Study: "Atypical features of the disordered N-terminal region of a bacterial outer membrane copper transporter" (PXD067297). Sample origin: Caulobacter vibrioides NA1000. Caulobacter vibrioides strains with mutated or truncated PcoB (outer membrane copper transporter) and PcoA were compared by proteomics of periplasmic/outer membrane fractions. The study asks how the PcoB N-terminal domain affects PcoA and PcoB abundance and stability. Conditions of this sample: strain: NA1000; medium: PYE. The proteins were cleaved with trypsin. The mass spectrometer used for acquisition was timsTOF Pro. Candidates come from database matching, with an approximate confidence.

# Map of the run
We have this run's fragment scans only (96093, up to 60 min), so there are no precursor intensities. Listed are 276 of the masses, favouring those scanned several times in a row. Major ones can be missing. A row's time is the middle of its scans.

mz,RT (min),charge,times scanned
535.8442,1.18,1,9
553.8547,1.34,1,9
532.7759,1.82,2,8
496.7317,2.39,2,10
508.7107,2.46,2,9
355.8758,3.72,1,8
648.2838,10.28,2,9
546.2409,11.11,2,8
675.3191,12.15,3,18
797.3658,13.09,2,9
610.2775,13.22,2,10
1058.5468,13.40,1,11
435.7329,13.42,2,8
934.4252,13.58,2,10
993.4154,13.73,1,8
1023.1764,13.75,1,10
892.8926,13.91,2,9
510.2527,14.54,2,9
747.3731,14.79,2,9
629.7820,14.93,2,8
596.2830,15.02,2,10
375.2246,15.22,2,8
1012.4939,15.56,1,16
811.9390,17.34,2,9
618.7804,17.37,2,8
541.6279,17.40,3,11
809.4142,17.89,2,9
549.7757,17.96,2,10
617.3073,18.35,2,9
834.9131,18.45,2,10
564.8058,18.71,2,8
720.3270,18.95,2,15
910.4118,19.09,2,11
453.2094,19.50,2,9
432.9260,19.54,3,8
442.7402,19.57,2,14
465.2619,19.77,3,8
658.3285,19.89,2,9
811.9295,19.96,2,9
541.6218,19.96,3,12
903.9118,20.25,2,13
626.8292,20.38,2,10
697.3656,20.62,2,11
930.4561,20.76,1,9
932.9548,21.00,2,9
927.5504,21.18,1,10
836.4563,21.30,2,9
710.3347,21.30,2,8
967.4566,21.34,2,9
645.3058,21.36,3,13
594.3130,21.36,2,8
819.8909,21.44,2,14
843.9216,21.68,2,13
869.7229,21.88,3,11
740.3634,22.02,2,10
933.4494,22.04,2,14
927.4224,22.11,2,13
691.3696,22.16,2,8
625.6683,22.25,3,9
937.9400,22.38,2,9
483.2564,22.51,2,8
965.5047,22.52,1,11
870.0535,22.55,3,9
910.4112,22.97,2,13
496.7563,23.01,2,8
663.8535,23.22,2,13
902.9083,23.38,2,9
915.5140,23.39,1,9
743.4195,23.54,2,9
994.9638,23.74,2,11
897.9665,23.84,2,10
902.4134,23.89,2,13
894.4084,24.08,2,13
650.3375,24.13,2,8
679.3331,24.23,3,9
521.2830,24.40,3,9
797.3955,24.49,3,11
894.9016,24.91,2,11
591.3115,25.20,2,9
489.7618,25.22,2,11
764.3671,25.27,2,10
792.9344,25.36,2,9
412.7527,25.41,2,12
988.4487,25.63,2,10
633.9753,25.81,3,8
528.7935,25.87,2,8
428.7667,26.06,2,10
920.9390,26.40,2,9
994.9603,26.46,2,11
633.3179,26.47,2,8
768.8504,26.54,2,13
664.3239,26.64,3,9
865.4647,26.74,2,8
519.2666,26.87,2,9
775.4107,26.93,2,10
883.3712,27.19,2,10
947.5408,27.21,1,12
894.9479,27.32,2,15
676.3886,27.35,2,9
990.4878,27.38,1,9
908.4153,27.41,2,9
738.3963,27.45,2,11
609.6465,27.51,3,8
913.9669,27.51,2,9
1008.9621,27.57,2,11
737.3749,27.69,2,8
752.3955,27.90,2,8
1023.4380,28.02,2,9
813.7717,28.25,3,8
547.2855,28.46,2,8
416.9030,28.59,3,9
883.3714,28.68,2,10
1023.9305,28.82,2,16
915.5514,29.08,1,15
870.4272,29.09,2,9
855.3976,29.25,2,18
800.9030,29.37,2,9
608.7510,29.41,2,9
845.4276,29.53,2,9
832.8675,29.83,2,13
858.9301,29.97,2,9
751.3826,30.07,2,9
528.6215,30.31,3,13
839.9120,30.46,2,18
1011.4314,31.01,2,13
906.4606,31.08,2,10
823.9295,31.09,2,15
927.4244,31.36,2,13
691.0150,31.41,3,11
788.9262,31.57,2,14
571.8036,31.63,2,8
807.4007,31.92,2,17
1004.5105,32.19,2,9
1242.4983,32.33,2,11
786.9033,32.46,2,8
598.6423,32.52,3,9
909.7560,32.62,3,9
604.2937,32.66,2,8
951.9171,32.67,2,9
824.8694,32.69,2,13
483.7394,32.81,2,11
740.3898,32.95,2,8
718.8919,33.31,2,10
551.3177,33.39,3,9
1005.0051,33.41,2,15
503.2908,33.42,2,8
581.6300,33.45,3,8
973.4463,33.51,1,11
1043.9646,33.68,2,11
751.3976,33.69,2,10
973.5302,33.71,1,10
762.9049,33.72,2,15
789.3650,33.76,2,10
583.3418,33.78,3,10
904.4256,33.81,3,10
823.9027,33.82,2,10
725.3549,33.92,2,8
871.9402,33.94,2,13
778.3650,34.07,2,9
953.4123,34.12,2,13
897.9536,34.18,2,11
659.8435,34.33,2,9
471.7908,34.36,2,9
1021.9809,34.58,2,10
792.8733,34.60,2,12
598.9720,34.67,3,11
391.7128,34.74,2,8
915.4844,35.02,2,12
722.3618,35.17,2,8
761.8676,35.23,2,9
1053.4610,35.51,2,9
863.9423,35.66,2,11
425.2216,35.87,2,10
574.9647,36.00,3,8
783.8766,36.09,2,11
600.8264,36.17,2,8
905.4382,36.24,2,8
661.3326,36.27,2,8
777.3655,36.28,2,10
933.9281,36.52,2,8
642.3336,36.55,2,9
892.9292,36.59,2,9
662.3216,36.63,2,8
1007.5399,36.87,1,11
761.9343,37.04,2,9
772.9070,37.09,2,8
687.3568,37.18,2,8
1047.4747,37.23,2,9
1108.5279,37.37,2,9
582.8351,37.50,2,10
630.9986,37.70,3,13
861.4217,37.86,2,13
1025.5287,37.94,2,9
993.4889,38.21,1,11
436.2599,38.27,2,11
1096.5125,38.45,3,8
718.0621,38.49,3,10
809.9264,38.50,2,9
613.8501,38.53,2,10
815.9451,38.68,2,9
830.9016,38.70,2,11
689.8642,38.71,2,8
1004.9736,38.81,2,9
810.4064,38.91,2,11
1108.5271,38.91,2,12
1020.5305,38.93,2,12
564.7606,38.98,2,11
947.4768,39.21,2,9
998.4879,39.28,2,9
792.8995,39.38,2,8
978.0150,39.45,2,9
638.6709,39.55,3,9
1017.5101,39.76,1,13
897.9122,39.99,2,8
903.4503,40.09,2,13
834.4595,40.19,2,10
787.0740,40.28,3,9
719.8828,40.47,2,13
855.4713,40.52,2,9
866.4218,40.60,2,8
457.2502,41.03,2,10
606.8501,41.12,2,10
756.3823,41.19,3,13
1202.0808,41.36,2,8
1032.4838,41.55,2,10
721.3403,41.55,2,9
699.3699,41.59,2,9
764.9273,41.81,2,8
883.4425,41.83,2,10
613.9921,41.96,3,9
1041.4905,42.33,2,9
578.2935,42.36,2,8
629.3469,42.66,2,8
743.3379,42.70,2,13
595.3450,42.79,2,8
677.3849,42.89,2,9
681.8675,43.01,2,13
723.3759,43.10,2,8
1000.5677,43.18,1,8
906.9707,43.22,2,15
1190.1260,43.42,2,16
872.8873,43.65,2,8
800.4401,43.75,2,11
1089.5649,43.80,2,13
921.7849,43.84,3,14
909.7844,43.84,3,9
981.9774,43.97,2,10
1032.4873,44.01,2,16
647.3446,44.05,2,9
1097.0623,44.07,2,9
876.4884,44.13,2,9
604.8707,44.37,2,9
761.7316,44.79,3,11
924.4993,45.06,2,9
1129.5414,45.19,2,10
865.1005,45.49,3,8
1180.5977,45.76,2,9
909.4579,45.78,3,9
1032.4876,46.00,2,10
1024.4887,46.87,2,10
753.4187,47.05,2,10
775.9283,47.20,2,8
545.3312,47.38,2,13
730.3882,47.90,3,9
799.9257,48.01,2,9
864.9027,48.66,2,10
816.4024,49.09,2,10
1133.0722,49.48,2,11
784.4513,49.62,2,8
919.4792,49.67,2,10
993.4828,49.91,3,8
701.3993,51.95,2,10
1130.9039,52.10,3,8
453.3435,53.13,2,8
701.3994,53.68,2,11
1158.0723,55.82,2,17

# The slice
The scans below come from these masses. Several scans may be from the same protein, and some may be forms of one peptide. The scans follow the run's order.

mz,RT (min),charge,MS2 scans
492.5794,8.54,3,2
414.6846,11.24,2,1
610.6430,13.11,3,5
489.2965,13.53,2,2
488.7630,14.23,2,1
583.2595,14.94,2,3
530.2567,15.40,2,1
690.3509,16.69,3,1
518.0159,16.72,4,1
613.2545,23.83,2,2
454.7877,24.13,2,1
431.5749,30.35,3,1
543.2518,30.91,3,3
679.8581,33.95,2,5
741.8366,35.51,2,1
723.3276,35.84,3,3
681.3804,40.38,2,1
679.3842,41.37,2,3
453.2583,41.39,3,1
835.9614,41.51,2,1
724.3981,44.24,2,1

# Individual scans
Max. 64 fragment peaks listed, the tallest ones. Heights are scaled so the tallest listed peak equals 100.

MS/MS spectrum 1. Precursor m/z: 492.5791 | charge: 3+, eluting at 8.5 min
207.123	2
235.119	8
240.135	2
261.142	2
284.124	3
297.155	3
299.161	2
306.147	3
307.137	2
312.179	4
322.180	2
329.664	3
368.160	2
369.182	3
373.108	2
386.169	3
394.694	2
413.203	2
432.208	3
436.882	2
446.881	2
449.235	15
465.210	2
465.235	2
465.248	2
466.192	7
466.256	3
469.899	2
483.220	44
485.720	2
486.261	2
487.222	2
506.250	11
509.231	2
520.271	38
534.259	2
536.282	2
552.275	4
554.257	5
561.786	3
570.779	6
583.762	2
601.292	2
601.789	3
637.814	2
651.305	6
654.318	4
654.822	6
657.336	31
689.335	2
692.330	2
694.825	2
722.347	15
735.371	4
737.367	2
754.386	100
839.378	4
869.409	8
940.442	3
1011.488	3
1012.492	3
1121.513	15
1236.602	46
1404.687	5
Proposed peptide: APAPQAADPHAHHR - firm, 99%
From: Copper resistance protein B (CCNA_01016, A0A0H3C699)
Peaks accounted for:
207.123	2	internal PH-CO
235.119	8	internal PH
240.135	2	b3
261.142	2	unknown
284.124	3	internal ADP
297.155	3	internal APQ
299.161	2	unknown
306.147	3	unknown
307.137	2	unknown
312.179	4	y2
322.180	2	unknown
329.664	3	unknown
368.160	2	unknown
369.182	3	y6-NH3(2+)
373.108	2	unknown
386.169	3	internal QAAD
394.694	2	unknown
413.203	2	unknown
432.208	3	y3-NH3
436.882	2	unknown
446.881	2	unknown
449.235	15	y3
465.210	2	unknown
465.235	2	unknown
465.248	2	b5
466.192	7	unknown
466.256	3	unknown
469.899	2	unknown
483.220	44	internal HAHH
485.720	2	unknown
486.261	2	unknown
487.222	2	unknown
506.250	11	y9(2+)
509.231	2	unknown
520.271	38	y4
534.259	2	unknown
536.282	2	b6
552.275	4	unknown
554.257	5	unknown
561.786	3	unknown
570.779	6	unknown
583.762	2	unknown
601.292	2	unknown
601.789	3	unknown
637.814	2	unknown
651.305	6	b13(2+)
654.318	4	y12(2+)
654.822	6	y12(2+) 13C
657.336	31	y5
689.335	2	unknown
692.330	2	unknown
694.825	2	unknown
722.347	15	b8
735.371	4	unknown
737.367	2	y6-NH3
754.386	100	y6
839.378	4	unknown
869.409	8	y7
940.442	3	y8
1011.488	3	y9
1012.492	3	y9 13C
1121.513	15	y10-H2O
1236.602	46	y11
1404.687	5	y13

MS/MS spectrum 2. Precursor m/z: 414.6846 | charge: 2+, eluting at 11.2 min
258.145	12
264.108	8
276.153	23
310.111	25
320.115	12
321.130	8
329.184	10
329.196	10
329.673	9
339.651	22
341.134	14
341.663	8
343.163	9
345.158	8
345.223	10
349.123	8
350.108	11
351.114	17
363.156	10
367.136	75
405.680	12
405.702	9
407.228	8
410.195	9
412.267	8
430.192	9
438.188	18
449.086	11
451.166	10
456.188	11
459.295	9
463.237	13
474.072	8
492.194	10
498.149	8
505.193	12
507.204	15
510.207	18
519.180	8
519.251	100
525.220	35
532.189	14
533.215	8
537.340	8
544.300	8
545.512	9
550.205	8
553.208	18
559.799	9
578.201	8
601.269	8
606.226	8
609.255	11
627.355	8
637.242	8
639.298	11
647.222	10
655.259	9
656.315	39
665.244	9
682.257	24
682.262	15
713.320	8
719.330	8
Proposed peptide: DGHGWEK - good, 95%
From: Copper resistance protein B (CCNA_01016, A0A0H3C699)
Peaks accounted for:
258.145	12	y2-H2O
264.108	8	unknown
276.153	23	y2
310.111	25	b3
320.115	12	unknown
321.130	8	unknown
329.184	10	unknown
329.196	10	unknown
329.673	9	unknown
339.651	22	unknown
341.134	14	unknown
341.663	8	unknown
343.163	9	unknown
345.158	8	unknown
345.223	10	unknown
349.123	8	b4-H2O
350.108	11	unknown
351.114	17	unknown
363.156	10	unknown
367.136	75	b4
405.680	12	parent-H2O(2+)
405.702	9	unknown
407.228	8	unknown
410.195	9	unknown
412.267	8	unknown
430.192	9	unknown
438.188	18	internal GHGW
449.086	11	unknown
451.166	10	unknown
456.188	11	unknown
459.295	9	unknown
463.237	13	unknown
474.072	8	unknown
492.194	10	unknown
498.149	8	unknown
505.193	12	unknown
507.204	15	unknown
510.207	18	internal HGWE
519.180	8	unknown
519.251	100	y4
525.220	35	unknown
532.189	14	unknown
533.215	8	unknown
537.340	8	unknown
544.300	8	unknown
545.512	9	unknown
550.205	8	unknown
553.208	18	b5
559.799	9	unknown
578.201	8	unknown
601.269	8	unknown
606.226	8	unknown
609.255	11	unknown
627.355	8	unknown
637.242	8	unknown
639.298	11	y5-NH3
647.222	10	unknown
655.259	9	unknown
656.315	39	y5
665.244	9	unknown
682.257	24	b6
682.262	15	unknown
713.320	8	y6
719.330	8	unknown

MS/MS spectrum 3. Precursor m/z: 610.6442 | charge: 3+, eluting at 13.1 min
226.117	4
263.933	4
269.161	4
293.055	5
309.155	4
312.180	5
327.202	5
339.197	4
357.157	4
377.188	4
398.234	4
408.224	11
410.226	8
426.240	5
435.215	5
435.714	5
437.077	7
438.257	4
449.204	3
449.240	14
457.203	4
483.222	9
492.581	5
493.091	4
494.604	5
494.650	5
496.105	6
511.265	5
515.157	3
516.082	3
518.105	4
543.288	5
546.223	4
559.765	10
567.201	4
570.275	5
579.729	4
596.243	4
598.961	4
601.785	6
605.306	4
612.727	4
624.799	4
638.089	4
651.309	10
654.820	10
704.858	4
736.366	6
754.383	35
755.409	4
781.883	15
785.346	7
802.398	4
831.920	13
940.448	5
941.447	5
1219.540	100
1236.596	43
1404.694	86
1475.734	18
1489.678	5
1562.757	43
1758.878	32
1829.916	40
Relative to scan 1, this peptide measures about 354.20 Da heavier. Shared peaks include that scan's y2, y3, y6, y8, y11 and y13.
Proposed peptide: APVSAPAPQAADPHAHHR - firm, 99%
From: Copper resistance protein B (CCNA_01016, A0A0H3C699)
Peaks accounted for:
226.117	4	internal PQ
263.933	4	unknown
269.161	4	unknown
293.055	5	unknown
309.155	4	unknown
312.180	5	y2
327.202	5	unknown
339.197	4	unknown
357.157	4	unknown
377.188	4	unknown
398.234	4	unknown
408.224	11	b5-H2O
410.226	8	unknown
426.240	5	b5
435.215	5	y7(2+)
435.714	5	y7(2+) 13C
437.077	7	unknown
438.257	4	unknown
449.204	3	unknown
449.240	14	y3
457.203	4	unknown
483.222	9	internal HAHH
492.581	5	unknown
493.091	4	unknown
494.604	5	unknown
494.650	5	unknown
496.105	6	unknown
511.265	5	unknown
515.157	3	unknown
516.082	3	unknown
518.105	4	unknown
543.288	5	unknown
546.223	4	unknown
559.765	10	unknown
567.201	4	unknown
570.275	5	y10(2+)
579.729	4	unknown
596.243	4	unknown
598.961	4	unknown
601.785	6	unknown
605.306	4	unknown
612.727	4	unknown
624.799	4	unknown
638.089	4	unknown
651.309	10	unknown
654.820	10	unknown
704.858	4	unknown
736.366	6	unknown
754.383	35	y6
755.409	4	unknown
781.883	15	y15(2+)
785.346	7	unknown
802.398	4	b9-NH3
831.920	13	unknown
940.448	5	y8
941.447	5	y8 13C
1219.540	100	unknown
1236.596	43	y11
1404.694	86	y13
1475.734	18	y14
1489.678	5	unknown
1562.757	43	y15
1758.878	32	y17
1829.916	40	parent

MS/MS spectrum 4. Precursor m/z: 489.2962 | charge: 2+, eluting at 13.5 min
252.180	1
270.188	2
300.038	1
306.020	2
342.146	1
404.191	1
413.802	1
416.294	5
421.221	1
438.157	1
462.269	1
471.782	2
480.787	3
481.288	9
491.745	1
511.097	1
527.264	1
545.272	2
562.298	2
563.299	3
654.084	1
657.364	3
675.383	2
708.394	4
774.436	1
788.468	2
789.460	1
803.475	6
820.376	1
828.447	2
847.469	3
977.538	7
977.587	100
Proposed peptide: LRYEIKR - good, 95%
From: Copper resistance protein B (CCNA_01016, A0A0H3C699)
Peaks accounted for:
252.180	1	b2-H2O
270.188	2	b2
300.038	1	unknown
306.020	2	unknown
342.146	1	unknown
404.191	1	unknown
413.802	1	unknown
416.294	5	y3
421.221	1	unknown
438.157	1	unknown
462.269	1	unknown
471.782	2	unknown
480.787	3	parent-NH3(2+)
481.288	9	unknown
491.745	1	unknown
511.097	1	unknown
527.264	1	unknown
545.272	2	b4-NH3
562.298	2	b4
563.299	3	unknown
654.084	1	unknown
657.364	3	b5-H2O
675.383	2	b5
708.394	4	y5
774.436	1	unknown
788.468	2	unknown
789.460	1	unknown
803.475	6	b6
820.376	1	unknown
828.447	2	unknown
847.469	3	y6-NH3
977.538	7	unknown
977.587	100	parent

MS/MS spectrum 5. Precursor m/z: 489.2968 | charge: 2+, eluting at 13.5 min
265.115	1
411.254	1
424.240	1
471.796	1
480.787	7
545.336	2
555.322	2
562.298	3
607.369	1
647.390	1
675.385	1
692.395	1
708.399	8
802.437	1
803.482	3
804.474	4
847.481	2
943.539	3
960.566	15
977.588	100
Same precursor as scan 4 and at about the same time. Recurring here: scan 4's b4, b5, b6 and y5.
Proposed peptide: LRYEIKR - firm, 99%
From: Copper resistance protein B (CCNA_01016, A0A0H3C699)
Peaks accounted for:
265.115	1	unknown
411.254	1	unknown
424.240	1	y6-NH3(2+)
471.796	1	unknown
480.787	7	parent-NH3(2+)
545.336	2	y4
555.322	2	unknown
562.298	3	b4
607.369	1	unknown
647.390	1	a5
675.385	1	b5
692.395	1	unknown
708.399	8	y5
802.437	1	unknown
803.482	3	b6
804.474	4	unknown
847.481	2	y6-NH3
943.539	3	unknown
960.566	15	unknown
977.588	100	parent

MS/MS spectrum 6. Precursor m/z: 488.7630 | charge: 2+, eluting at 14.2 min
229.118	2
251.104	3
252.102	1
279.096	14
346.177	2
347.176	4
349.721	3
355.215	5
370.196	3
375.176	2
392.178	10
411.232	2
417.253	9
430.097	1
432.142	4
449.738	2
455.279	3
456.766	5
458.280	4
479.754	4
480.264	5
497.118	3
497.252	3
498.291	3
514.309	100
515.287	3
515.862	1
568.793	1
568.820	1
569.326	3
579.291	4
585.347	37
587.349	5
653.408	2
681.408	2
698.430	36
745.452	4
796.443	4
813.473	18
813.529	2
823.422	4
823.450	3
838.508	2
Proposed peptide: YDLAPK(+57.02)GR - fair, 70%
From: Copper resistance protein B (CCNA_01016, A0A0H3C699), if the peptide is right
Peaks accounted for:
229.118	2	internal DL
251.104	3	a2
252.102	1	unknown
279.096	14	b2
346.177	2	unknown
347.176	4	unknown
349.721	3	y6(2+)
355.215	5	unknown
370.196	3	unknown
375.176	2	unknown
392.178	10	b3
411.232	2	internal APK(+57.02)G
417.253	9	y3
430.097	1	unknown
432.142	4	unknown
449.738	2	unknown
455.279	3	unknown
456.766	5	unknown
458.280	4	unknown
479.754	4	parent-H2O(2+)
480.264	5	unknown
497.118	3	unknown
497.252	3	unknown
498.291	3	unknown
514.309	100	y4
515.287	3	unknown
515.862	1	unknown
568.793	1	unknown
568.820	1	unknown
569.326	3	unknown
579.291	4	unknown
585.347	37	y5
587.349	5	unknown
653.408	2	unknown
681.408	2	y6-NH3
698.430	36	y6
745.452	4	unknown
796.443	4	y7-NH3
813.473	18	y7
813.529	2	unknown
823.422	4	unknown
823.450	3	unknown
838.508	2	unknown

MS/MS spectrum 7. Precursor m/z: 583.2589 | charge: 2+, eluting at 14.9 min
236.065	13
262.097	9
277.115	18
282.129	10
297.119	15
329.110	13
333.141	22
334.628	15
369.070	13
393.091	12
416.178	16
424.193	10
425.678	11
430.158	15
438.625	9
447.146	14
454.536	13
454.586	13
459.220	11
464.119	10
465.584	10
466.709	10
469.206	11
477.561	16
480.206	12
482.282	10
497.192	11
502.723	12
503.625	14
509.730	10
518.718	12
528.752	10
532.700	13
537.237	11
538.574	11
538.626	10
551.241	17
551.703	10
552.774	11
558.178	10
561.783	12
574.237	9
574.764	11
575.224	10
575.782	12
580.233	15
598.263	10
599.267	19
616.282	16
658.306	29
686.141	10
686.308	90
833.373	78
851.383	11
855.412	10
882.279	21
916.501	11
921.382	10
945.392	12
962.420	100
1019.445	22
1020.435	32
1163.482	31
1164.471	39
Proposed peptide: KGDDAQAFEGQ - firm, 99%
From: Copper resistance protein B (CCNA_01016, A0A0H3C699)
Peaks accounted for:
236.065	13	unknown
262.097	9	unknown
277.115	18	unknown
282.129	10	unknown
297.119	15	unknown
329.110	13	unknown
333.141	22	y3
334.628	15	unknown
369.070	13	unknown
393.091	12	unknown
416.178	16	b4
424.193	10	unknown
425.678	11	unknown
430.158	15	internal DDAQ
438.625	9	unknown
447.146	14	unknown
454.536	13	unknown
454.586	13	unknown
459.220	11	unknown
464.119	10	unknown
465.584	10	unknown
466.709	10	unknown
469.206	11	b5-H2O
477.561	16	unknown
480.206	12	y4
482.282	10	unknown
497.192	11	unknown
502.723	12	unknown
503.625	14	unknown
509.730	10	unknown
518.718	12	unknown
528.752	10	unknown
532.700	13	unknown
537.237	11	unknown
538.574	11	unknown
538.626	10	unknown
551.241	17	y5
551.703	10	unknown
552.774	11	unknown
558.178	10	unknown
561.783	12	unknown
574.237	9	unknown
574.764	11	unknown
575.224	10	unknown
575.782	12	unknown
580.233	15	unknown
598.263	10	unknown
599.267	19	unknown
616.282	16	unknown
658.306	29	unknown
686.141	10	unknown
686.308	90	b7
833.373	78	b8
851.383	11	unknown
855.412	10	unknown
882.279	21	unknown
916.501	11	unknown
921.382	10	unknown
945.392	12	b9-NH3
962.420	100	b9
1019.445	22	b10
1020.435	32	unknown
1163.482	31	unknown
1164.471	39	unknown

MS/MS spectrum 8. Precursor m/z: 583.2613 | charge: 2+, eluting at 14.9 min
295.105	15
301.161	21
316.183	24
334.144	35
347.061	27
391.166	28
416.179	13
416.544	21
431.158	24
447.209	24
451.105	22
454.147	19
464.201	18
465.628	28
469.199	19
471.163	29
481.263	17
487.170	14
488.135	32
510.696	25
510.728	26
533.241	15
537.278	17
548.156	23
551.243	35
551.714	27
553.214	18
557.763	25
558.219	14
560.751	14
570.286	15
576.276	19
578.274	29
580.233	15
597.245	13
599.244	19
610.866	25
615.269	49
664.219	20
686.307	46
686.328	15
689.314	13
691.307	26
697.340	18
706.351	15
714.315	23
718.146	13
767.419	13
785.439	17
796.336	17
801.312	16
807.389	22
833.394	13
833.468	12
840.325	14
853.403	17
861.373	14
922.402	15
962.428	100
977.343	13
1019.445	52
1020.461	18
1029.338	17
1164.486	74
The same precursor as scan 7 and at about the same time. Shared peaks include that scan's b4, b7, b9, b10 and y5.
Proposed peptide: KGDDAQAFEGQ - firm, 98%
From: Copper resistance protein B (CCNA_01016, A0A0H3C699)
Peaks accounted for:
295.105	15	unknown
301.161	21	unknown
316.183	24	unknown
334.144	35	unknown
347.061	27	unknown
391.166	28	unknown
416.179	13	b4
416.544	21	unknown
431.158	24	unknown
447.209	24	unknown
451.105	22	unknown
454.147	19	unknown
464.201	18	unknown
465.628	28	unknown
469.199	19	b5-H2O
471.163	29	unknown
481.263	17	unknown
487.170	14	unknown
488.135	32	unknown
510.696	25	unknown
510.728	26	unknown
533.241	15	y5-H2O
537.278	17	unknown
548.156	23	unknown
551.243	35	y5
551.714	27	unknown
553.214	18	unknown
557.763	25	unknown
558.219	14	unknown
560.751	14	unknown
570.286	15	unknown
576.276	19	unknown
578.274	29	unknown
580.233	15	unknown
597.245	13	unknown
599.244	19	unknown
610.866	25	unknown
615.269	49	b6
664.219	20	unknown
686.307	46	b7
686.328	15	unknown
689.314	13	unknown
691.307	26	unknown
697.340	18	unknown
706.351	15	unknown
714.315	23	unknown
718.146	13	unknown
767.419	13	unknown
785.439	17	unknown
796.336	17	unknown
801.312	16	unknown
807.389	22	unknown
833.394	13	b8
833.468	12	unknown
840.325	14	unknown
853.403	17	unknown
861.373	14	unknown
922.402	15	unknown
962.428	100	b9
977.343	13	unknown
1019.445	52	b10
1020.461	18	unknown
1029.338	17	unknown
1164.486	74	unknown

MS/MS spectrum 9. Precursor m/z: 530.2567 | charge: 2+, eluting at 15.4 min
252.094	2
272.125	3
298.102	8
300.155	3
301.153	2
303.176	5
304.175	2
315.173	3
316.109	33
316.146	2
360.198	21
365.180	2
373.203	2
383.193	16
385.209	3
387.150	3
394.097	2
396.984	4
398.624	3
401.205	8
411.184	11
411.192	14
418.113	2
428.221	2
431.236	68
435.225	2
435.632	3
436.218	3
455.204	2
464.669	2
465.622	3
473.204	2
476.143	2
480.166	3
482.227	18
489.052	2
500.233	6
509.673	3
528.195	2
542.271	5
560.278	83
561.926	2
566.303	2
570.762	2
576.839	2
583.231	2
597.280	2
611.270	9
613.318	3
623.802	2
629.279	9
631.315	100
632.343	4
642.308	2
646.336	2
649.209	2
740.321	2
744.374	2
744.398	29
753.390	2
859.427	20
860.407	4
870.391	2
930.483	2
Proposed peptide: EADLAEAGAGR - firm, 99%
From: Copper resistance protein B (CCNA_01016, A0A0H3C699)
Peaks accounted for:
252.094	2	unknown
272.125	3	internal AEA
298.102	8	b3-H2O
300.155	3	internal ADL
301.153	2	unknown
303.176	5	y3
304.175	2	unknown
315.173	3	unknown
316.109	33	b3
316.146	2	unknown
360.198	21	y4
365.180	2	unknown
373.203	2	unknown
383.193	16	unknown
385.209	3	internal LAEA
387.150	3	unknown
394.097	2	unknown
396.984	4	unknown
398.624	3	unknown
401.205	8	unknown
411.184	11	b4-H2O
411.192	14	unknown
418.113	2	unknown
428.221	2	unknown
431.236	68	y5
435.225	2	unknown
435.632	3	unknown
436.218	3	unknown
455.204	2	unknown
464.669	2	unknown
465.622	3	unknown
473.204	2	unknown
476.143	2	unknown
480.166	3	unknown
482.227	18	b5-H2O
489.052	2	unknown
500.233	6	b5
509.673	3	unknown
528.195	2	unknown
542.271	5	y6-H2O
560.278	83	y6
561.926	2	unknown
566.303	2	unknown
570.762	2	unknown
576.839	2	unknown
583.231	2	unknown
597.280	2	unknown
611.270	9	b6-H2O
613.318	3	unknown
623.802	2	unknown
629.279	9	b6
631.315	100	y7
632.343	4	unknown
642.308	2	unknown
646.336	2	unknown
649.209	2	unknown
740.321	2	unknown
744.374	2	unknown
744.398	29	y8
753.390	2	unknown
859.427	20	y9
860.407	4	unknown
870.391	2	unknown
930.483	2	unknown

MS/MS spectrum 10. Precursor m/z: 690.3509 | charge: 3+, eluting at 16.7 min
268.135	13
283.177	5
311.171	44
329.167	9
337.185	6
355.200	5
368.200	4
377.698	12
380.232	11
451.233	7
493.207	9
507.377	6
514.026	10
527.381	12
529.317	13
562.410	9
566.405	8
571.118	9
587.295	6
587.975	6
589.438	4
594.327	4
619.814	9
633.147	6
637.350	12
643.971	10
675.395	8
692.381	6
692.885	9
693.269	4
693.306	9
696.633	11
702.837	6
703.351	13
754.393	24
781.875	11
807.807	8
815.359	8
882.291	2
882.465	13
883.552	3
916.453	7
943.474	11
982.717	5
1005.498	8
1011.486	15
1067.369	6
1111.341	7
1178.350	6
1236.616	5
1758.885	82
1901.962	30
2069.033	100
Compared with scan 3, the neutral mass is about 239.12 Da heavier. Recurring here: scan 3's y6, y11, y15(2+) and y17.
Proposed peptide: APAAPVSAPAPQAADPHAHHR - good, 90%
From: Copper resistance protein B (CCNA_01016, A0A0H3C699)
Peaks accounted for:
268.135	13	unknown
283.177	5	a4
311.171	44	b4
329.167	9	y5(2+)
337.185	6	internal PAAP
355.200	5	internal APVS
368.200	4	unknown
377.698	12	y6(2+)
380.232	11	unknown
451.233	7	unknown
493.207	9	unknown
507.377	6	unknown
514.026	10	unknown
527.381	12	unknown
529.317	13	unknown
562.410	9	unknown
566.405	8	unknown
571.118	9	unknown
587.295	6	unknown
587.975	6	unknown
589.438	4	unknown
594.327	4	b7
619.814	9	unknown
633.147	6	unknown
637.350	12	unknown
643.971	10	unknown
675.395	8	unknown
692.381	6	unknown
692.885	9	unknown
693.269	4	unknown
693.306	9	unknown
696.633	11	unknown
702.837	6	y13(2+)
703.351	13	unknown
754.393	24	y6
781.875	11	y15(2+)
807.807	8	unknown
815.359	8	unknown
882.291	2	unknown
882.465	13	unknown
883.552	3	unknown
916.453	7	unknown
943.474	11	unknown
982.717	5	unknown
1005.498	8	unknown
1011.486	15	y9
1067.369	6	unknown
1111.341	7	unknown
1178.350	6	unknown
1236.616	5	y11
1758.885	82	y17
1901.962	30	unknown
2069.033	100	parent

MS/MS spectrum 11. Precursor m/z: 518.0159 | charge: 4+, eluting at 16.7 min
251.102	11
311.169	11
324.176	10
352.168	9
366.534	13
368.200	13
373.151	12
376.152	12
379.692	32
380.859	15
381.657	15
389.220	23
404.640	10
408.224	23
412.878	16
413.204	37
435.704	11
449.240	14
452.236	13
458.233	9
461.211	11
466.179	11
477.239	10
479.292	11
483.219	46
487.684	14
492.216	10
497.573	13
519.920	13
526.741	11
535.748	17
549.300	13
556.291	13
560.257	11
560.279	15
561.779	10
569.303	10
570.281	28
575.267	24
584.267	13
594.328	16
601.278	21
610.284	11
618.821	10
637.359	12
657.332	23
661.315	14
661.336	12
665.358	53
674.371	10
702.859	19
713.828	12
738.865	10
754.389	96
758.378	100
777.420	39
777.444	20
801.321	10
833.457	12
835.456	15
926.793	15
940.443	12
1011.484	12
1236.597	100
The same neutral mass as scan 10, in a different charge state and at about the same time. Shared peaks include scan 10's b4, b7, y6, y9 and y11.
Proposed peptide: APAAPVSAPAPQAADPHAHHR - firm, 99%
From: Copper resistance protein B (CCNA_01016, A0A0H3C699)
Peaks accounted for:
251.102	11	unknown
311.169	11	b4
324.176	10	unknown
352.168	9	unknown
366.534	13	unknown
368.200	13	unknown
373.151	12	unknown
376.152	12	unknown
379.692	32	unknown
380.859	15	unknown
381.657	15	unknown
389.220	23	unknown
404.640	10	unknown
408.224	23	b5
412.878	16	y11(3+)
413.204	37	unknown
435.704	11	unknown
449.240	14	y3
452.236	13	unknown
458.233	9	y18(4+)
461.211	11	unknown
466.179	11	unknown
477.239	10	unknown
479.292	11	unknown
483.219	46	internal HAHH
487.684	14	unknown
492.216	10	unknown
497.573	13	unknown
519.920	13	unknown
526.741	11	unknown
535.748	17	unknown
549.300	13	unknown
556.291	13	unknown
560.257	11	unknown
560.279	15	unknown
561.779	10	unknown
569.303	10	unknown
570.281	28	y10(2+)
575.267	24	unknown
584.267	13	unknown
594.328	16	b7
601.278	21	unknown
610.284	11	y11-NH3(2+)
618.821	10	unknown
637.359	12	unknown
657.332	23	y5
661.315	14	unknown
661.336	12	unknown
665.358	53	b8
674.371	10	unknown
702.859	19	y13(2+)
713.828	12	unknown
738.865	10	unknown
754.389	96	y6
758.378	100	unknown
777.420	39	unknown
777.444	20	unknown
801.321	10	unknown
833.457	12	b10
835.456	15	unknown
926.793	15	unknown
940.443	12	y8
1011.484	12	y9
1236.597	100	y11

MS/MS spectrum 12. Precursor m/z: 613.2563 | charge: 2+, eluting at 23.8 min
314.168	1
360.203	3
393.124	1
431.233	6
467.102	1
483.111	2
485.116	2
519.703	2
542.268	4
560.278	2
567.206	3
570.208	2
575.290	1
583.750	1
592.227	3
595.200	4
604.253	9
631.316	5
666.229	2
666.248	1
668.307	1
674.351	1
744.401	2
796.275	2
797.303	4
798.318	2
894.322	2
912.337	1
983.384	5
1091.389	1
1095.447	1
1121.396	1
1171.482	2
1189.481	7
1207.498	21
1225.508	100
Against scan 9, this peptide measures about 166.00 Da heavier. The peaks in common include that scan's y4, y5, y6, y7 and y8. Shifted by that mass: that scan's b5 to 666.229 (b6 here).
Proposed peptide: LEADLAEAGAGR with an iron(III) ion in place of three protons (+52.911 Da); the site is not settled - good, 90%
From: Copper resistance protein B (CCNA_01016, A0A0H3C699)
Peaks accounted for:
314.168	1	b3
360.203	3	y4
393.124	1	unknown
431.233	6	y5
467.102	1	unknown
483.111	2	unknown
485.116	2	unknown
519.703	2	unknown
542.268	4	y6-H2O
560.278	2	y6
567.206	3	unknown
570.208	2	unknown
575.290	1	unknown
583.750	1	unknown
592.227	3	unknown
595.200	4	b5
604.253	9	parent-H2O(2+)
631.316	5	y7
666.229	2	b6
666.248	1	unknown
668.307	1	unknown
674.351	1	unknown
744.401	2	y8
796.275	2	unknown
797.303	4	unknown
798.318	2	unknown
894.322	2	y9-H2O
912.337	1	y9
983.384	5	y10
1091.389	1	unknown
1095.447	1	unknown
1121.396	1	unknown
1171.482	2	unknown
1189.481	7	unknown
1207.498	21	unknown
1225.508	100	parent

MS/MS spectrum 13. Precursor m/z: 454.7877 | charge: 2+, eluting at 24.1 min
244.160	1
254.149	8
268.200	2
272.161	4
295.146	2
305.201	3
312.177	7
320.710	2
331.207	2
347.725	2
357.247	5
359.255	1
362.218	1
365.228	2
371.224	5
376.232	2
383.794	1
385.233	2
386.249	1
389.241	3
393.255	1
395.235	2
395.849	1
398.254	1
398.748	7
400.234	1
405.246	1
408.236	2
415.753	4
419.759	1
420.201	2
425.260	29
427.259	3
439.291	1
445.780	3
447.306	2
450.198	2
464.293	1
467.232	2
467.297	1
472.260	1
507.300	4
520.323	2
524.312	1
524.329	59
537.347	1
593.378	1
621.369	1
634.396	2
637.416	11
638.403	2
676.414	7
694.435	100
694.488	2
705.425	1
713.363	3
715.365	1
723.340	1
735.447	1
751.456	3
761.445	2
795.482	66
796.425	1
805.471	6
Proposed peptide: LTGLVIHR - firm, 99%
From: Exodeoxyribonuclease III (CCNA_02090, A0A0H3C856)
Peaks accounted for:
244.160	1	unknown
254.149	8	b3-H2O
268.200	2	unknown
272.161	4	b3
295.146	2	unknown
305.201	3	unknown
312.177	7	y2
320.710	2	unknown
331.207	2	unknown
347.725	2	y6(2+)
357.247	5	unknown
359.255	1	unknown
362.218	1	unknown
365.228	2	unknown
371.224	5	unknown
376.232	2	unknown
383.794	1	unknown
385.233	2	unknown
386.249	1	unknown
389.241	3	y7-H2O(2+)
393.255	1	unknown
395.235	2	unknown
395.849	1	unknown
398.254	1	unknown
398.748	7	unknown
400.234	1	unknown
405.246	1	unknown
408.236	2	y3-NH3
415.753	4	unknown
419.759	1	unknown
420.201	2	unknown
425.260	29	y3
427.259	3	unknown
439.291	1	unknown
445.780	3	parent-H2O(2+)
447.306	2	unknown
450.198	2	unknown
464.293	1	unknown
467.232	2	unknown
467.297	1	unknown
472.260	1	unknown
507.300	4	y4-NH3
520.323	2	unknown
524.312	1	unknown
524.329	59	y4
537.347	1	unknown
593.378	1	unknown
621.369	1	unknown
634.396	2	unknown
637.416	11	y5
638.403	2	unknown
676.414	7	unknown
694.435	100	y6
694.488	2	unknown
705.425	1	unknown
713.363	3	unknown
715.365	1	unknown
723.340	1	unknown
735.447	1	unknown
751.456	3	unknown
761.445	2	unknown
795.482	66	y7
796.425	1	unknown
805.471	6	unknown

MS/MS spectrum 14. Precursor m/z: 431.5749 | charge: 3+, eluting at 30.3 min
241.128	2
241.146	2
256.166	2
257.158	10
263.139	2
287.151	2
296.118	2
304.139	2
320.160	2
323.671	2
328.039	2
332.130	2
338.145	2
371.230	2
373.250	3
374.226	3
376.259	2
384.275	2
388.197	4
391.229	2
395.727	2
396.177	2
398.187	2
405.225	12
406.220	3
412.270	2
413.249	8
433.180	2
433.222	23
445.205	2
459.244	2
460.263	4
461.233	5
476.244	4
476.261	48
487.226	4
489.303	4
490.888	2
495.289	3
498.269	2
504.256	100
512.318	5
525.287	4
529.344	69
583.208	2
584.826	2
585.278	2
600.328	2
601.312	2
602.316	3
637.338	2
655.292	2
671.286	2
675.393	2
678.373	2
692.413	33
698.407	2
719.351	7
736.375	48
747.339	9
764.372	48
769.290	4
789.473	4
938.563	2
Proposed peptide: REFAPYVGVVR - firm, 99%
From: Copper resistance protein B (CCNA_01016, A0A0H3C699)
Peaks accounted for:
241.128	2	unknown
241.146	2	unknown
256.166	2	internal VGV
257.158	10	y2-NH3
263.139	2	internal YV
287.151	2	unknown
296.118	2	unknown
304.139	2	unknown
320.160	2	internal YVG
323.671	2	unknown
328.039	2	unknown
332.130	2	unknown
338.145	2	unknown
371.230	2	unknown
373.250	3	y3
374.226	3	unknown
376.259	2	unknown
384.275	2	unknown
388.197	4	unknown
391.229	2	unknown
395.727	2	unknown
396.177	2	unknown
398.187	2	unknown
405.225	12	a3
406.220	3	unknown
412.270	2	y4-H2O
413.249	8	y4-NH3
433.180	2	unknown
433.222	23	b3
445.205	2	internal EFAP
459.244	2	unknown
460.263	4	unknown
461.233	5	unknown
476.244	4	unknown
476.261	48	a4
487.226	4	b4-NH3
489.303	4	unknown
490.888	2	unknown
495.289	3	unknown
498.269	2	unknown
504.256	100	b4
512.318	5	y5-NH3
525.287	4	unknown
529.344	69	y5
583.208	2	unknown
584.826	2	unknown
585.278	2	unknown
600.328	2	unknown
601.312	2	b5
602.316	3	unknown
637.338	2	unknown
655.292	2	unknown
671.286	2	unknown
675.393	2	y6-NH3
678.373	2	unknown
692.413	33	y6
698.407	2	unknown
719.351	7	unknown
736.375	48	a6
747.339	9	b6-NH3
764.372	48	b6
769.290	4	unknown
789.473	4	y7
938.563	2	unknown

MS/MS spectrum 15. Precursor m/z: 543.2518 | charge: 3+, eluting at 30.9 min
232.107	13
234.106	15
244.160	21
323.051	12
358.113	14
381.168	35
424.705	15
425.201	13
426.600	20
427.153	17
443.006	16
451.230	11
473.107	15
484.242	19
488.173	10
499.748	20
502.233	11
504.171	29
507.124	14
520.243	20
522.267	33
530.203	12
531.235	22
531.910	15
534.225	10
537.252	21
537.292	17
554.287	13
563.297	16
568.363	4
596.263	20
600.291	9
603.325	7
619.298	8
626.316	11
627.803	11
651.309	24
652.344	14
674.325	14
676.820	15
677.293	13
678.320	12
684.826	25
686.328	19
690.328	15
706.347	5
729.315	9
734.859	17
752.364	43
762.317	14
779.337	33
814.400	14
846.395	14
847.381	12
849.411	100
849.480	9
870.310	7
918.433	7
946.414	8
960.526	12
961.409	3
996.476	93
Proposed peptide: C(+57.02)VDEKFPTEAFER - firm, 99%
From: Exodeoxyribonuclease III (CCNA_02090, A0A0H3C856)
Peaks accounted for:
232.107	13	unknown
234.106	15	unknown
244.160	21	unknown
323.051	12	unknown
358.113	14	unknown
381.168	35	b6-H2O(2+)
424.705	15	unknown
425.201	13	unknown
426.600	20	unknown
427.153	17	unknown
443.006	16	unknown
451.230	11	y3
473.107	15	unknown
484.242	19	unknown
488.173	10	unknown
499.748	20	unknown
502.233	11	unknown
504.171	29	b4
507.124	14	unknown
520.243	20	internal DEKF
522.267	33	y4
530.203	12	unknown
531.235	22	unknown
531.910	15	unknown
534.225	10	unknown
537.252	21	parent-H2O(3+)
537.292	17	unknown
554.287	13	unknown
563.297	16	unknown
568.363	4	unknown
596.263	20	unknown
600.291	9	unknown
603.325	7	unknown
619.298	8	unknown
626.316	11	unknown
627.803	11	unknown
651.309	24	y5
652.344	14	unknown
674.325	14	unknown
676.820	15	unknown
677.293	13	unknown
678.320	12	unknown
684.826	25	y11(2+)
686.328	19	unknown
690.328	15	unknown
706.347	5	unknown
729.315	9	unknown
734.859	17	unknown
752.364	43	y6
762.317	14	b6-NH3
779.337	33	b6
814.400	14	unknown
846.395	14	unknown
847.381	12	unknown
849.411	100	y7
849.480	9	unknown
870.310	7	unknown
918.433	7	unknown
946.414	8	unknown
960.526	12	unknown
961.409	3	unknown
996.476	93	y8

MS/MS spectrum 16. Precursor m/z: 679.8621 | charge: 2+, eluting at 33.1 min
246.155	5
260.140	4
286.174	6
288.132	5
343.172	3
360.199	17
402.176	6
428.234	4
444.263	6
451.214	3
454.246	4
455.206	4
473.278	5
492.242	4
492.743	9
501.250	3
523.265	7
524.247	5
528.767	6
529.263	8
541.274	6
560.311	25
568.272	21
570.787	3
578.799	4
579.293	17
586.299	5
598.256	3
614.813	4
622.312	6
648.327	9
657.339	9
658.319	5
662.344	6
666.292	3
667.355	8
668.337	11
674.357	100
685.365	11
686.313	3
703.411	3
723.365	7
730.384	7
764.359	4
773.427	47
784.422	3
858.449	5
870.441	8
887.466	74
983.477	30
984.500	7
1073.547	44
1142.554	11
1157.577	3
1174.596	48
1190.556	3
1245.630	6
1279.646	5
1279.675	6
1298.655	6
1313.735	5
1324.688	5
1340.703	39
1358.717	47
Proposed peptide: IATWNVNSINAR - firm, 99%
From: Exodeoxyribonuclease III (CCNA_02090, A0A0H3C856)
Peaks accounted for:
246.155	5	y2
260.140	4	internal TW-CO
286.174	6	b3
288.132	5	internal TW
343.172	3	y3-NH3
360.199	17	y3
402.176	6	internal TWN
428.234	4	unknown
444.263	6	unknown
451.214	3	unknown
454.246	4	b4-H2O
455.206	4	unknown
473.278	5	y4
492.242	4	unknown
492.743	9	unknown
501.250	3	unknown
523.265	7	unknown
524.247	5	unknown
528.767	6	y9-NH3(2+)
529.263	8	unknown
541.274	6	unknown
560.311	25	y5
568.272	21	unknown
570.787	3	unknown
578.799	4	y10-H2O(2+)
579.293	17	y10-NH3(2+)
586.299	5	b5
598.256	3	unknown
614.813	4	y11-NH3(2+)
622.312	6	unknown
648.327	9	unknown
657.339	9	y6-NH3
658.319	5	unknown
662.344	6	unknown
666.292	3	unknown
667.355	8	b6-H2O
668.337	11	b6-NH3
674.357	100	y6
685.365	11	b6
686.313	3	unknown
703.411	3	unknown
723.365	7	unknown
730.384	7	unknown
764.359	4	unknown
773.427	47	y7
784.422	3	unknown
858.449	5	unknown
870.441	8	y8-NH3
887.466	74	y8
983.477	30	unknown
984.500	7	unknown
1073.547	44	y9
1142.554	11	unknown
1157.577	3	y10-NH3
1174.596	48	y10
1190.556	3	unknown
1245.630	6	y11
1279.646	5	unknown
1279.675	6	unknown
1298.655	6	unknown
1313.735	5	unknown
1324.688	5	unknown
1340.703	39	unknown
1358.717	47	parent

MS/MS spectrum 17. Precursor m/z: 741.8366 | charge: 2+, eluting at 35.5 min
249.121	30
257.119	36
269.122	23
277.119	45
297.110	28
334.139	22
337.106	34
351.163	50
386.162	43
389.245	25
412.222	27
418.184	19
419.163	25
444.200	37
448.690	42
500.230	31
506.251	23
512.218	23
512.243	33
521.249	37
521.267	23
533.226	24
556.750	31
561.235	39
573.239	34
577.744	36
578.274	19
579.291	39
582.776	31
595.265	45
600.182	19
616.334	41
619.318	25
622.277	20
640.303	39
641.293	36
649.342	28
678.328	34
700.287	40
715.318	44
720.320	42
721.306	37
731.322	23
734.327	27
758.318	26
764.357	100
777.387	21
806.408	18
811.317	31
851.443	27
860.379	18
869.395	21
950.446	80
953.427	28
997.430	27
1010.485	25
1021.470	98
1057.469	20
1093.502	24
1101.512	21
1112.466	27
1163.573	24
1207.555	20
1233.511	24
Proposed peptide: FEGQAWWGTDASK - firm, 99%
From: Copper resistance protein B (CCNA_01016, A0A0H3C699)
Peaks accounted for:
249.121	30	a2
257.119	36	unknown
269.122	23	unknown
277.119	45	b2
297.110	28	unknown
334.139	22	b3
337.106	34	unknown
351.163	50	unknown
386.162	43	unknown
389.245	25	unknown
412.222	27	unknown
418.184	19	unknown
419.163	25	unknown
444.200	37	internal AWW
448.690	42	unknown
500.230	31	unknown
506.251	23	unknown
512.218	23	unknown
512.243	33	unknown
521.249	37	y5
521.267	23	unknown
533.226	24	b5
556.750	31	unknown
561.235	39	unknown
573.239	34	unknown
577.744	36	unknown
578.274	19	y6
579.291	39	unknown
582.776	31	unknown
595.265	45	y11-NH3(2+)
600.182	19	unknown
616.334	41	unknown
619.318	25	unknown
622.277	20	unknown
640.303	39	unknown
641.293	36	unknown
649.342	28	unknown
678.328	34	unknown
700.287	40	unknown
715.318	44	unknown
720.320	42	unknown
721.306	37	unknown
731.322	23	unknown
734.327	27	unknown
758.318	26	unknown
764.357	100	y7
777.387	21	unknown
806.408	18	unknown
811.317	31	unknown
851.443	27	unknown
860.379	18	unknown
869.395	21	unknown
950.446	80	y8
953.427	28	unknown
997.430	27	unknown
1010.485	25	unknown
1021.470	98	y9
1057.469	20	unknown
1093.502	24	unknown
1101.512	21	unknown
1112.466	27	unknown
1163.573	24	unknown
1207.555	20	unknown
1233.511	24	unknown

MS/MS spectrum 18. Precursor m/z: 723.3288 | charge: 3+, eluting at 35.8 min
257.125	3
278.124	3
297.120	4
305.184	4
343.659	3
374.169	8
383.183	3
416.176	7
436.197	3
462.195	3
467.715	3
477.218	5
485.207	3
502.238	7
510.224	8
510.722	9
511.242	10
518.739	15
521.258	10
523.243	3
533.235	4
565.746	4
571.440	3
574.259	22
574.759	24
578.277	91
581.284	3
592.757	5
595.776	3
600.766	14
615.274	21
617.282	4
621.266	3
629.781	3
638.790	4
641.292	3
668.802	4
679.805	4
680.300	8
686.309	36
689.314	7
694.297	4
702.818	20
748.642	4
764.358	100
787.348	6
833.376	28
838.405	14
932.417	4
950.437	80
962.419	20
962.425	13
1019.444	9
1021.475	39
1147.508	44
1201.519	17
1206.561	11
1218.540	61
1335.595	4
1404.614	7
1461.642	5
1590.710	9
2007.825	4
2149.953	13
Relative to scan 17, the neutral mass is about 685.31 Da heavier. Recurring here: that scan's y5, y6, y7, y8 and y9. Shifted by that mass: scan 17's b2 to 962.419 (b9 here), b3 to 1019.444 (b10 here), b5 to 1218.540 (b12 here).
Proposed peptide: KGDDAQAFEGQAWWGTDASK - firm, 99%
From: Copper resistance protein B (CCNA_01016, A0A0H3C699)
Peaks accounted for:
257.125	3	internal GQA
278.124	3	unknown
297.120	4	unknown
305.184	4	y3
343.659	3	b7(2+)
374.169	8	y7-NH3(2+)
383.183	3	unknown
416.176	7	b4
436.197	3	unknown
462.195	3	internal FEGQ
467.715	3	unknown
477.218	5	unknown
485.207	3	unknown
502.238	7	y9-H2O(2+)
510.224	8	b10(2+)
510.722	9	b10(2+) 13C
511.242	10	y9(2+)
518.739	15	unknown
521.258	10	y5
523.243	3	unknown
533.235	4	unknown
565.746	4	b11-NH3(2+)
571.440	3	unknown
574.259	22	b11(2+)
574.759	24	b11(2+) 13C
578.277	91	y6
581.284	3	unknown
592.757	5	unknown
595.776	3	unknown
600.766	14	b12-H2O(2+)
615.274	21	b6
617.282	4	unknown
621.266	3	unknown
629.781	3	unknown
638.790	4	unknown
641.292	3	unknown
668.802	4	unknown
679.805	4	unknown
680.300	8	unknown
686.309	36	b7
689.314	7	unknown
694.297	4	b13-NH3(2+)
702.818	20	b13(2+)
748.642	4	unknown
764.358	100	y7
787.348	6	b14-NH3(2+)
833.376	28	b8
838.405	14	unknown
932.417	4	b17(2+)
950.437	80	y8
962.419	20	b9
962.425	13	unknown
1019.444	9	b10
1021.475	39	y9
1147.508	44	b11
1201.519	17	b12-NH3
1206.561	11	y11
1218.540	61	b12
1335.595	4	y12
1404.614	7	b13
1461.642	5	unknown
1590.710	9	b14
2007.825	4	unknown
2149.953	13	unknown

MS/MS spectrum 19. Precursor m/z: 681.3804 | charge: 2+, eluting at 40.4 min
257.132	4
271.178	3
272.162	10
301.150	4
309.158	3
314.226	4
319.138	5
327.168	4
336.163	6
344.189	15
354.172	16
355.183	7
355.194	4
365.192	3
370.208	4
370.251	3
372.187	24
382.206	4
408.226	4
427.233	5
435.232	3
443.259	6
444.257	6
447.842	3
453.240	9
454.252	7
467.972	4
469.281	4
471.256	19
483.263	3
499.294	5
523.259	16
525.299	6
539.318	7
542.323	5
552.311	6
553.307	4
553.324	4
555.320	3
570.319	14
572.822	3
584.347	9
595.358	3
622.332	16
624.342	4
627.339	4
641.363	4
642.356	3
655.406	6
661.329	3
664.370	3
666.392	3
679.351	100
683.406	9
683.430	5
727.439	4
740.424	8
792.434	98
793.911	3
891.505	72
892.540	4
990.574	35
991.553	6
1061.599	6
Proposed peptide: AGATAVVIGVSAW(+3.99)R - good, 85%
From: Copper resistance protein B (CCNA_01016, A0A0H3C699)
Peaks accounted for:
257.132	4	unknown
271.178	3	unknown
272.162	10	internal TAV
301.150	4	b4
309.158	3	unknown
314.226	4	unknown
319.138	5	unknown
327.168	4	unknown
336.163	6	unknown
344.189	15	unknown
354.172	16	b5-H2O
355.183	7	unknown
355.194	4	unknown
365.192	3	y2
370.208	4	unknown
370.251	3	unknown
372.187	24	b5
382.206	4	unknown
408.226	4	unknown
427.233	5	unknown
435.232	3	unknown
443.259	6	a6
444.257	6	unknown
447.842	3	unknown
453.240	9	b6-H2O
454.252	7	unknown
467.972	4	unknown
469.281	4	unknown
471.256	19	b6
483.263	3	unknown
499.294	5	unknown
523.259	16	y4
525.299	6	unknown
539.318	7	unknown
542.323	5	unknown
552.311	6	b7-H2O
553.307	4	unknown
553.324	4	unknown
555.320	3	unknown
570.319	14	b7
572.822	3	y11-H2O(2+)
584.347	9	unknown
595.358	3	unknown
622.332	16	y5
624.342	4	unknown
627.339	4	unknown
641.363	4	unknown
642.356	3	unknown
655.406	6	unknown
661.329	3	y6-H2O
664.370	3	unknown
666.392	3	unknown
679.351	100	y6
683.406	9	b8
683.430	5	unknown
727.439	4	unknown
740.424	8	b9
792.434	98	y7
793.911	3	unknown
891.505	72	y8
892.540	4	unknown
990.574	35	y9
991.553	6	unknown
1061.599	6	y10

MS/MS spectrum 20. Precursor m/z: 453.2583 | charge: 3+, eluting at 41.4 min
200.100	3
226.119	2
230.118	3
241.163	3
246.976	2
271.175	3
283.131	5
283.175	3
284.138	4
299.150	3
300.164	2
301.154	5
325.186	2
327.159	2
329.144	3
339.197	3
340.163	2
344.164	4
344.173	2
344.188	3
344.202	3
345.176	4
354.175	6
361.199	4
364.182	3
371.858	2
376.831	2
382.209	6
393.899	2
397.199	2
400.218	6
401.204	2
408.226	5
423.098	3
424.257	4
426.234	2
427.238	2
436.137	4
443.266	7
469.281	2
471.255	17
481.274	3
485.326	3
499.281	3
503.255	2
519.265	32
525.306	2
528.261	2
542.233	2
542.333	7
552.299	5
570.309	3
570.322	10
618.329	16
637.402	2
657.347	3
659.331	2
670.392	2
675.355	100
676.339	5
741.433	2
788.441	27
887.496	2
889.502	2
Relative to scan 19, this peptide measures about 3.99 Da lighter. Recurring here: scan 19's b4, b6 and b7. Shifted by that mass: scan 19's y2 to 361.199, y4 to 519.265, y5 to 618.329, y6 to 675.355, y7 to 788.441.
Proposed peptide: AGATAVVIGVSAWR - firm, 99%
From: Copper resistance protein B (CCNA_01016, A0A0H3C699)
Peaks accounted for:
200.100	3	b3
226.119	2	unknown
230.118	3	unknown
241.163	3	unknown
246.976	2	unknown
271.175	3	unknown
283.131	5	unknown
283.175	3	unknown
284.138	4	unknown
299.150	3	unknown
300.164	2	unknown
301.154	5	b4
325.186	2	unknown
327.159	2	unknown
329.144	3	unknown
339.197	3	unknown
340.163	2	unknown
344.164	4	unknown
344.173	2	y2-NH3
344.188	3	unknown
344.202	3	unknown
345.176	4	unknown
354.175	6	b5-H2O
361.199	4	y2
364.182	3	unknown
371.858	2	unknown
376.831	2	unknown
382.209	6	unknown
393.899	2	unknown
397.199	2	unknown
400.218	6	unknown
401.204	2	unknown
408.226	5	unknown
423.098	3	unknown
424.257	4	unknown
426.234	2	unknown
427.238	2	unknown
436.137	4	unknown
443.266	7	unknown
469.281	2	unknown
471.255	17	b6
481.274	3	unknown
485.326	3	unknown
499.281	3	unknown
503.255	2	unknown
519.265	32	y4
525.306	2	unknown
528.261	2	unknown
542.233	2	unknown
542.333	7	unknown
552.299	5	unknown
570.309	3	unknown
570.322	10	b7
618.329	16	y5
637.402	2	unknown
657.347	3	y6-H2O
659.331	2	unknown
670.392	2	unknown
675.355	100	y6
676.339	5	unknown
741.433	2	unknown
788.441	27	y7
887.496	2	y8
889.502	2	unknown

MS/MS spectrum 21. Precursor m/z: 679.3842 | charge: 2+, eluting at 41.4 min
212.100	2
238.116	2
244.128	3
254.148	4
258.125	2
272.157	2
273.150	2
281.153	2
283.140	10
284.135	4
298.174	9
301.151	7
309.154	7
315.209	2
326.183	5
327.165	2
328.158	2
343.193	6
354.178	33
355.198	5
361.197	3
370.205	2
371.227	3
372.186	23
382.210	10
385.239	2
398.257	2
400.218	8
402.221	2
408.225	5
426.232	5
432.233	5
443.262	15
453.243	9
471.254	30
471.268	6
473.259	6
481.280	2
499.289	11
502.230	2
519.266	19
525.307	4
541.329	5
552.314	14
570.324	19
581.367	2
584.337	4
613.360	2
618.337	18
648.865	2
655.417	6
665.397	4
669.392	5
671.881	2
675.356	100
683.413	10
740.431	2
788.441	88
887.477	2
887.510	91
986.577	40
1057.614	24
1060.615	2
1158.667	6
Same neutral mass as scan 20, at another charge and at about the same time. Recurring here: that scan's b6, b7, y2, y4, y5, y6, y7 and y8.
Proposed peptide: AGATAVVIGVSAWR - firm, 99%
From: Copper resistance protein B (CCNA_01016, A0A0H3C699)
Peaks accounted for:
212.100	2	unknown
238.116	2	unknown
244.128	3	internal ATA
254.148	4	unknown
258.125	2	internal AW
272.157	2	unknown
273.150	2	unknown
281.153	2	unknown
283.140	10	b4-H2O
284.135	4	unknown
298.174	9	unknown
301.151	7	b4
309.154	7	unknown
315.209	2	unknown
326.183	5	unknown
327.165	2	unknown
328.158	2	unknown
343.193	6	unknown
354.178	33	b5-H2O
355.198	5	unknown
361.197	3	y2
370.205	2	unknown
371.227	3	internal TAVV
372.186	23	b5
382.210	10	unknown
385.239	2	unknown
398.257	2	unknown
400.218	8	unknown
402.221	2	unknown
408.225	5	unknown
426.232	5	unknown
432.233	5	y3
443.262	15	a6
453.243	9	b6-H2O
471.254	30	b6
471.268	6	unknown
473.259	6	unknown
481.280	2	unknown
499.289	11	unknown
502.230	2	unknown
519.266	19	y4
525.307	4	unknown
541.329	5	unknown
552.314	14	b7-H2O
570.324	19	b7
581.367	2	unknown
584.337	4	unknown
613.360	2	unknown
618.337	18	y5
648.865	2	unknown
655.417	6	a8
665.397	4	b8-H2O
669.392	5	unknown
671.881	2	unknown
675.356	100	y6
683.413	10	b8
740.431	2	b9
788.441	88	y7
887.477	2	unknown
887.510	91	y8
986.577	40	y9
1057.614	24	y10
1060.615	2	unknown
1158.667	6	y11

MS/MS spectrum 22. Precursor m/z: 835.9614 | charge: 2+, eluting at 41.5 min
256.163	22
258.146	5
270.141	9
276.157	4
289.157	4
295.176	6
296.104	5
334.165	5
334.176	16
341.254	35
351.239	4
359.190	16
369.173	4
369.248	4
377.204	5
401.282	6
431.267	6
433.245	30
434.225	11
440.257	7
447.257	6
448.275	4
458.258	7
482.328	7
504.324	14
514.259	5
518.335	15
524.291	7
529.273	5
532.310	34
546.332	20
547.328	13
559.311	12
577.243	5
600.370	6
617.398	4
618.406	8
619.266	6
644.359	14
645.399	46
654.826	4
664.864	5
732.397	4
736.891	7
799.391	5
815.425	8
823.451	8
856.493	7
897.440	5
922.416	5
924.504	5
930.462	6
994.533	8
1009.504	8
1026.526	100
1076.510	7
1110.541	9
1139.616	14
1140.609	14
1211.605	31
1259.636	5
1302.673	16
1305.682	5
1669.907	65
Proposed peptide: VVGIYLPNGNPIGTEK - firm, 99%
From: Exodeoxyribonuclease III (CCNA_02090, A0A0H3C856)
Peaks accounted for:
256.163	22	b3
258.146	5	y2-H2O
270.141	9	unknown
276.157	4	y2
289.157	4	unknown
295.176	6	unknown
296.104	5	unknown
334.165	5	unknown
334.176	16	internal GIY
341.254	35	a4
351.239	4	b4-H2O
359.190	16	y3-H2O
369.173	4	unknown
369.248	4	b4
377.204	5	y3
401.282	6	unknown
431.267	6	unknown
433.245	30	internal VGIY
434.225	11	y4
440.257	7	unknown
447.257	6	internal GIYL
448.275	4	unknown
458.258	7	unknown
482.328	7	unknown
504.324	14	unknown
514.259	5	unknown
518.335	15	unknown
524.291	7	unknown
529.273	5	unknown
532.310	34	b5
546.332	20	unknown
547.328	13	unknown
559.311	12	unknown
577.243	5	unknown
600.370	6	unknown
617.398	4	unknown
618.406	8	unknown
619.266	6	unknown
644.359	14	y6
645.399	46	b6
654.826	4	unknown
664.864	5	unknown
732.397	4	unknown
736.891	7	y14(2+)
799.391	5	unknown
815.425	8	y8
823.451	8	unknown
856.493	7	b8
897.440	5	unknown
922.416	5	unknown
924.504	5	unknown
930.462	6	unknown
994.533	8	unknown
1009.504	8	y10-NH3
1026.526	100	y10
1076.510	7	unknown
1110.541	9	unknown
1139.616	14	y11
1140.609	14	unknown
1211.605	31	unknown
1259.636	5	unknown
1302.673	16	y12
1305.682	5	unknown
1669.907	65	unknown

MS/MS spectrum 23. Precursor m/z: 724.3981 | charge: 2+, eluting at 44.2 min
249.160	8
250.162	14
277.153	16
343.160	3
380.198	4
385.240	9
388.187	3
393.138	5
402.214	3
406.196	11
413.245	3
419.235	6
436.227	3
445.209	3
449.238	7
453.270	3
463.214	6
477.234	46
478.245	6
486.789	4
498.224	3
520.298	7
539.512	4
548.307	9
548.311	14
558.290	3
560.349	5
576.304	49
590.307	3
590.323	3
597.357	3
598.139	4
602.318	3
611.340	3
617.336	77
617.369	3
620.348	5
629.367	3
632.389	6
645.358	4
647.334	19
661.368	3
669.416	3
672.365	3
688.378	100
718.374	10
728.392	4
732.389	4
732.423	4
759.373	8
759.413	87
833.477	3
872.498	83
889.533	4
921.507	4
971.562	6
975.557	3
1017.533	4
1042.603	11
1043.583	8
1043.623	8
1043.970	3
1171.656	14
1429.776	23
Proposed peptide: YIEAVIAAPTPFR - firm, 99%
From: Exodeoxyribonuclease III (CCNA_02090, A0A0H3C856)
Peaks accounted for:
249.160	8	a2
250.162	14	unknown
277.153	16	b2
343.160	3	unknown
380.198	4	unknown
385.240	9	unknown
388.187	3	b3-H2O
393.138	5	unknown
402.214	3	y3-NH3
406.196	11	b3
413.245	3	unknown
419.235	6	y3
436.227	3	unknown
445.209	3	unknown
449.238	7	a4
453.270	3	unknown
463.214	6	unknown
477.234	46	b4
478.245	6	unknown
486.789	4	unknown
498.224	3	unknown
520.298	7	unknown
539.512	4	unknown
548.307	9	a5
548.311	14	unknown
558.290	3	b5-H2O
560.349	5	unknown
576.304	49	b5
590.307	3	unknown
590.323	3	unknown
597.357	3	unknown
598.139	4	unknown
602.318	3	unknown
611.340	3	unknown
617.336	77	y5
617.369	3	unknown
620.348	5	unknown
629.367	3	unknown
632.389	6	unknown
645.358	4	unknown
647.334	19	unknown
661.368	3	unknown
669.416	3	unknown
672.365	3	unknown
688.378	100	y6
718.374	10	unknown
728.392	4	unknown
732.389	4	unknown
732.423	4	unknown
759.373	8	unknown
759.413	87	y7
833.477	3	unknown
872.498	83	y8
889.533	4	unknown
921.507	4	unknown
971.562	6	y9
975.557	3	unknown
1017.533	4	unknown
1042.603	11	y10
1043.583	8	unknown
1043.623	8	unknown
1043.970	3	unknown
1171.656	14	y11
1429.776	23	unknown

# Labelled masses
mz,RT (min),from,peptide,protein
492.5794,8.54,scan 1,APAPQAADPHAHHR,Copper resistance protein B (A0A0H3C699)
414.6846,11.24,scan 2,DGHGWEK,Copper resistance protein B (A0A0H3C699)
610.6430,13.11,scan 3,APVSAPAPQAADPHAHHR,Copper resistance protein B (A0A0H3C699)
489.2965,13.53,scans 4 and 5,LRYEIKR,Copper resistance protein B (A0A0H3C699)
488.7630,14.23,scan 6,YDLAPK(+57.02)GR (uncertain),"Copper resistance protein B (A0A0H3C699), if the peptide is right"
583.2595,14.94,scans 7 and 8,KGDDAQAFEGQ,Copper resistance protein B (A0A0H3C699)
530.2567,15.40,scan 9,EADLAEAGAGR,Copper resistance protein B (A0A0H3C699)
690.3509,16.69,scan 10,APAAPVSAPAPQAADPHAHHR,Copper resistance protein B (A0A0H3C699)
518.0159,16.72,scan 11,APAAPVSAPAPQAADPHAHHR,Copper resistance protein B (A0A0H3C699)
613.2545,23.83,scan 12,"LEADLAEAGAGR and an iron(III) ion in place of three protons (+52.911 Da), position not fixed by the fragments",Copper resistance protein B (A0A0H3C699)
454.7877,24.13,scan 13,LTGLVIHR,Exodeoxyribonuclease III (A0A0H3C856)
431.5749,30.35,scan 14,REFAPYVGVVR,Copper resistance protein B (A0A0H3C699)
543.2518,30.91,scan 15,C(+57.02)VDEKFPTEAFER,Exodeoxyribonuclease III (A0A0H3C856)
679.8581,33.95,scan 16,IATWNVNSINAR,Exodeoxyribonuclease III (A0A0H3C856)
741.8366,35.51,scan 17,FEGQAWWGTDASK,Copper resistance protein B (A0A0H3C699)
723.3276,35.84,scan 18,KGDDAQAFEGQAWWGTDASK,Copper resistance protein B (A0A0H3C699)
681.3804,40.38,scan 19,AGATAVVIGVSAW(+3.99)R,Copper resistance protein B (A0A0H3C699)
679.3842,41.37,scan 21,AGATAVVIGVSAWR,Copper resistance protein B (A0A0H3C699)
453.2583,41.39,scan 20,AGATAVVIGVSAWR,Copper resistance protein B (A0A0H3C699)
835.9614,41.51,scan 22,VVGIYLPNGNPIGTEK,Exodeoxyribonuclease III (A0A0H3C856)
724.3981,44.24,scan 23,YIEAVIAAPTPFR,Exodeoxyribonuclease III (A0A0H3C856)

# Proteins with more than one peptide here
- Scans 1, 2, 3, 4, 5, 7, 8, 9, 10, 11, 12, 14, 17, 18, 19, 20 and 21: 12 peptides of Copper resistance protein B (CCNA_01016, A0A0H3C699). These scans cover residues 13-33, 124-143, 154-160, 241-252, 259-275 and 289-302 of its 302 residues. Scan 6 may belong here too.
- Scans 13, 15, 16, 22 and 23: 5 peptides of Exodeoxyribonuclease III (CCNA_02090, A0A0H3C856). These scans cover residues 3-14, 37-49, 94-122 and 235-242 of its 262 residues.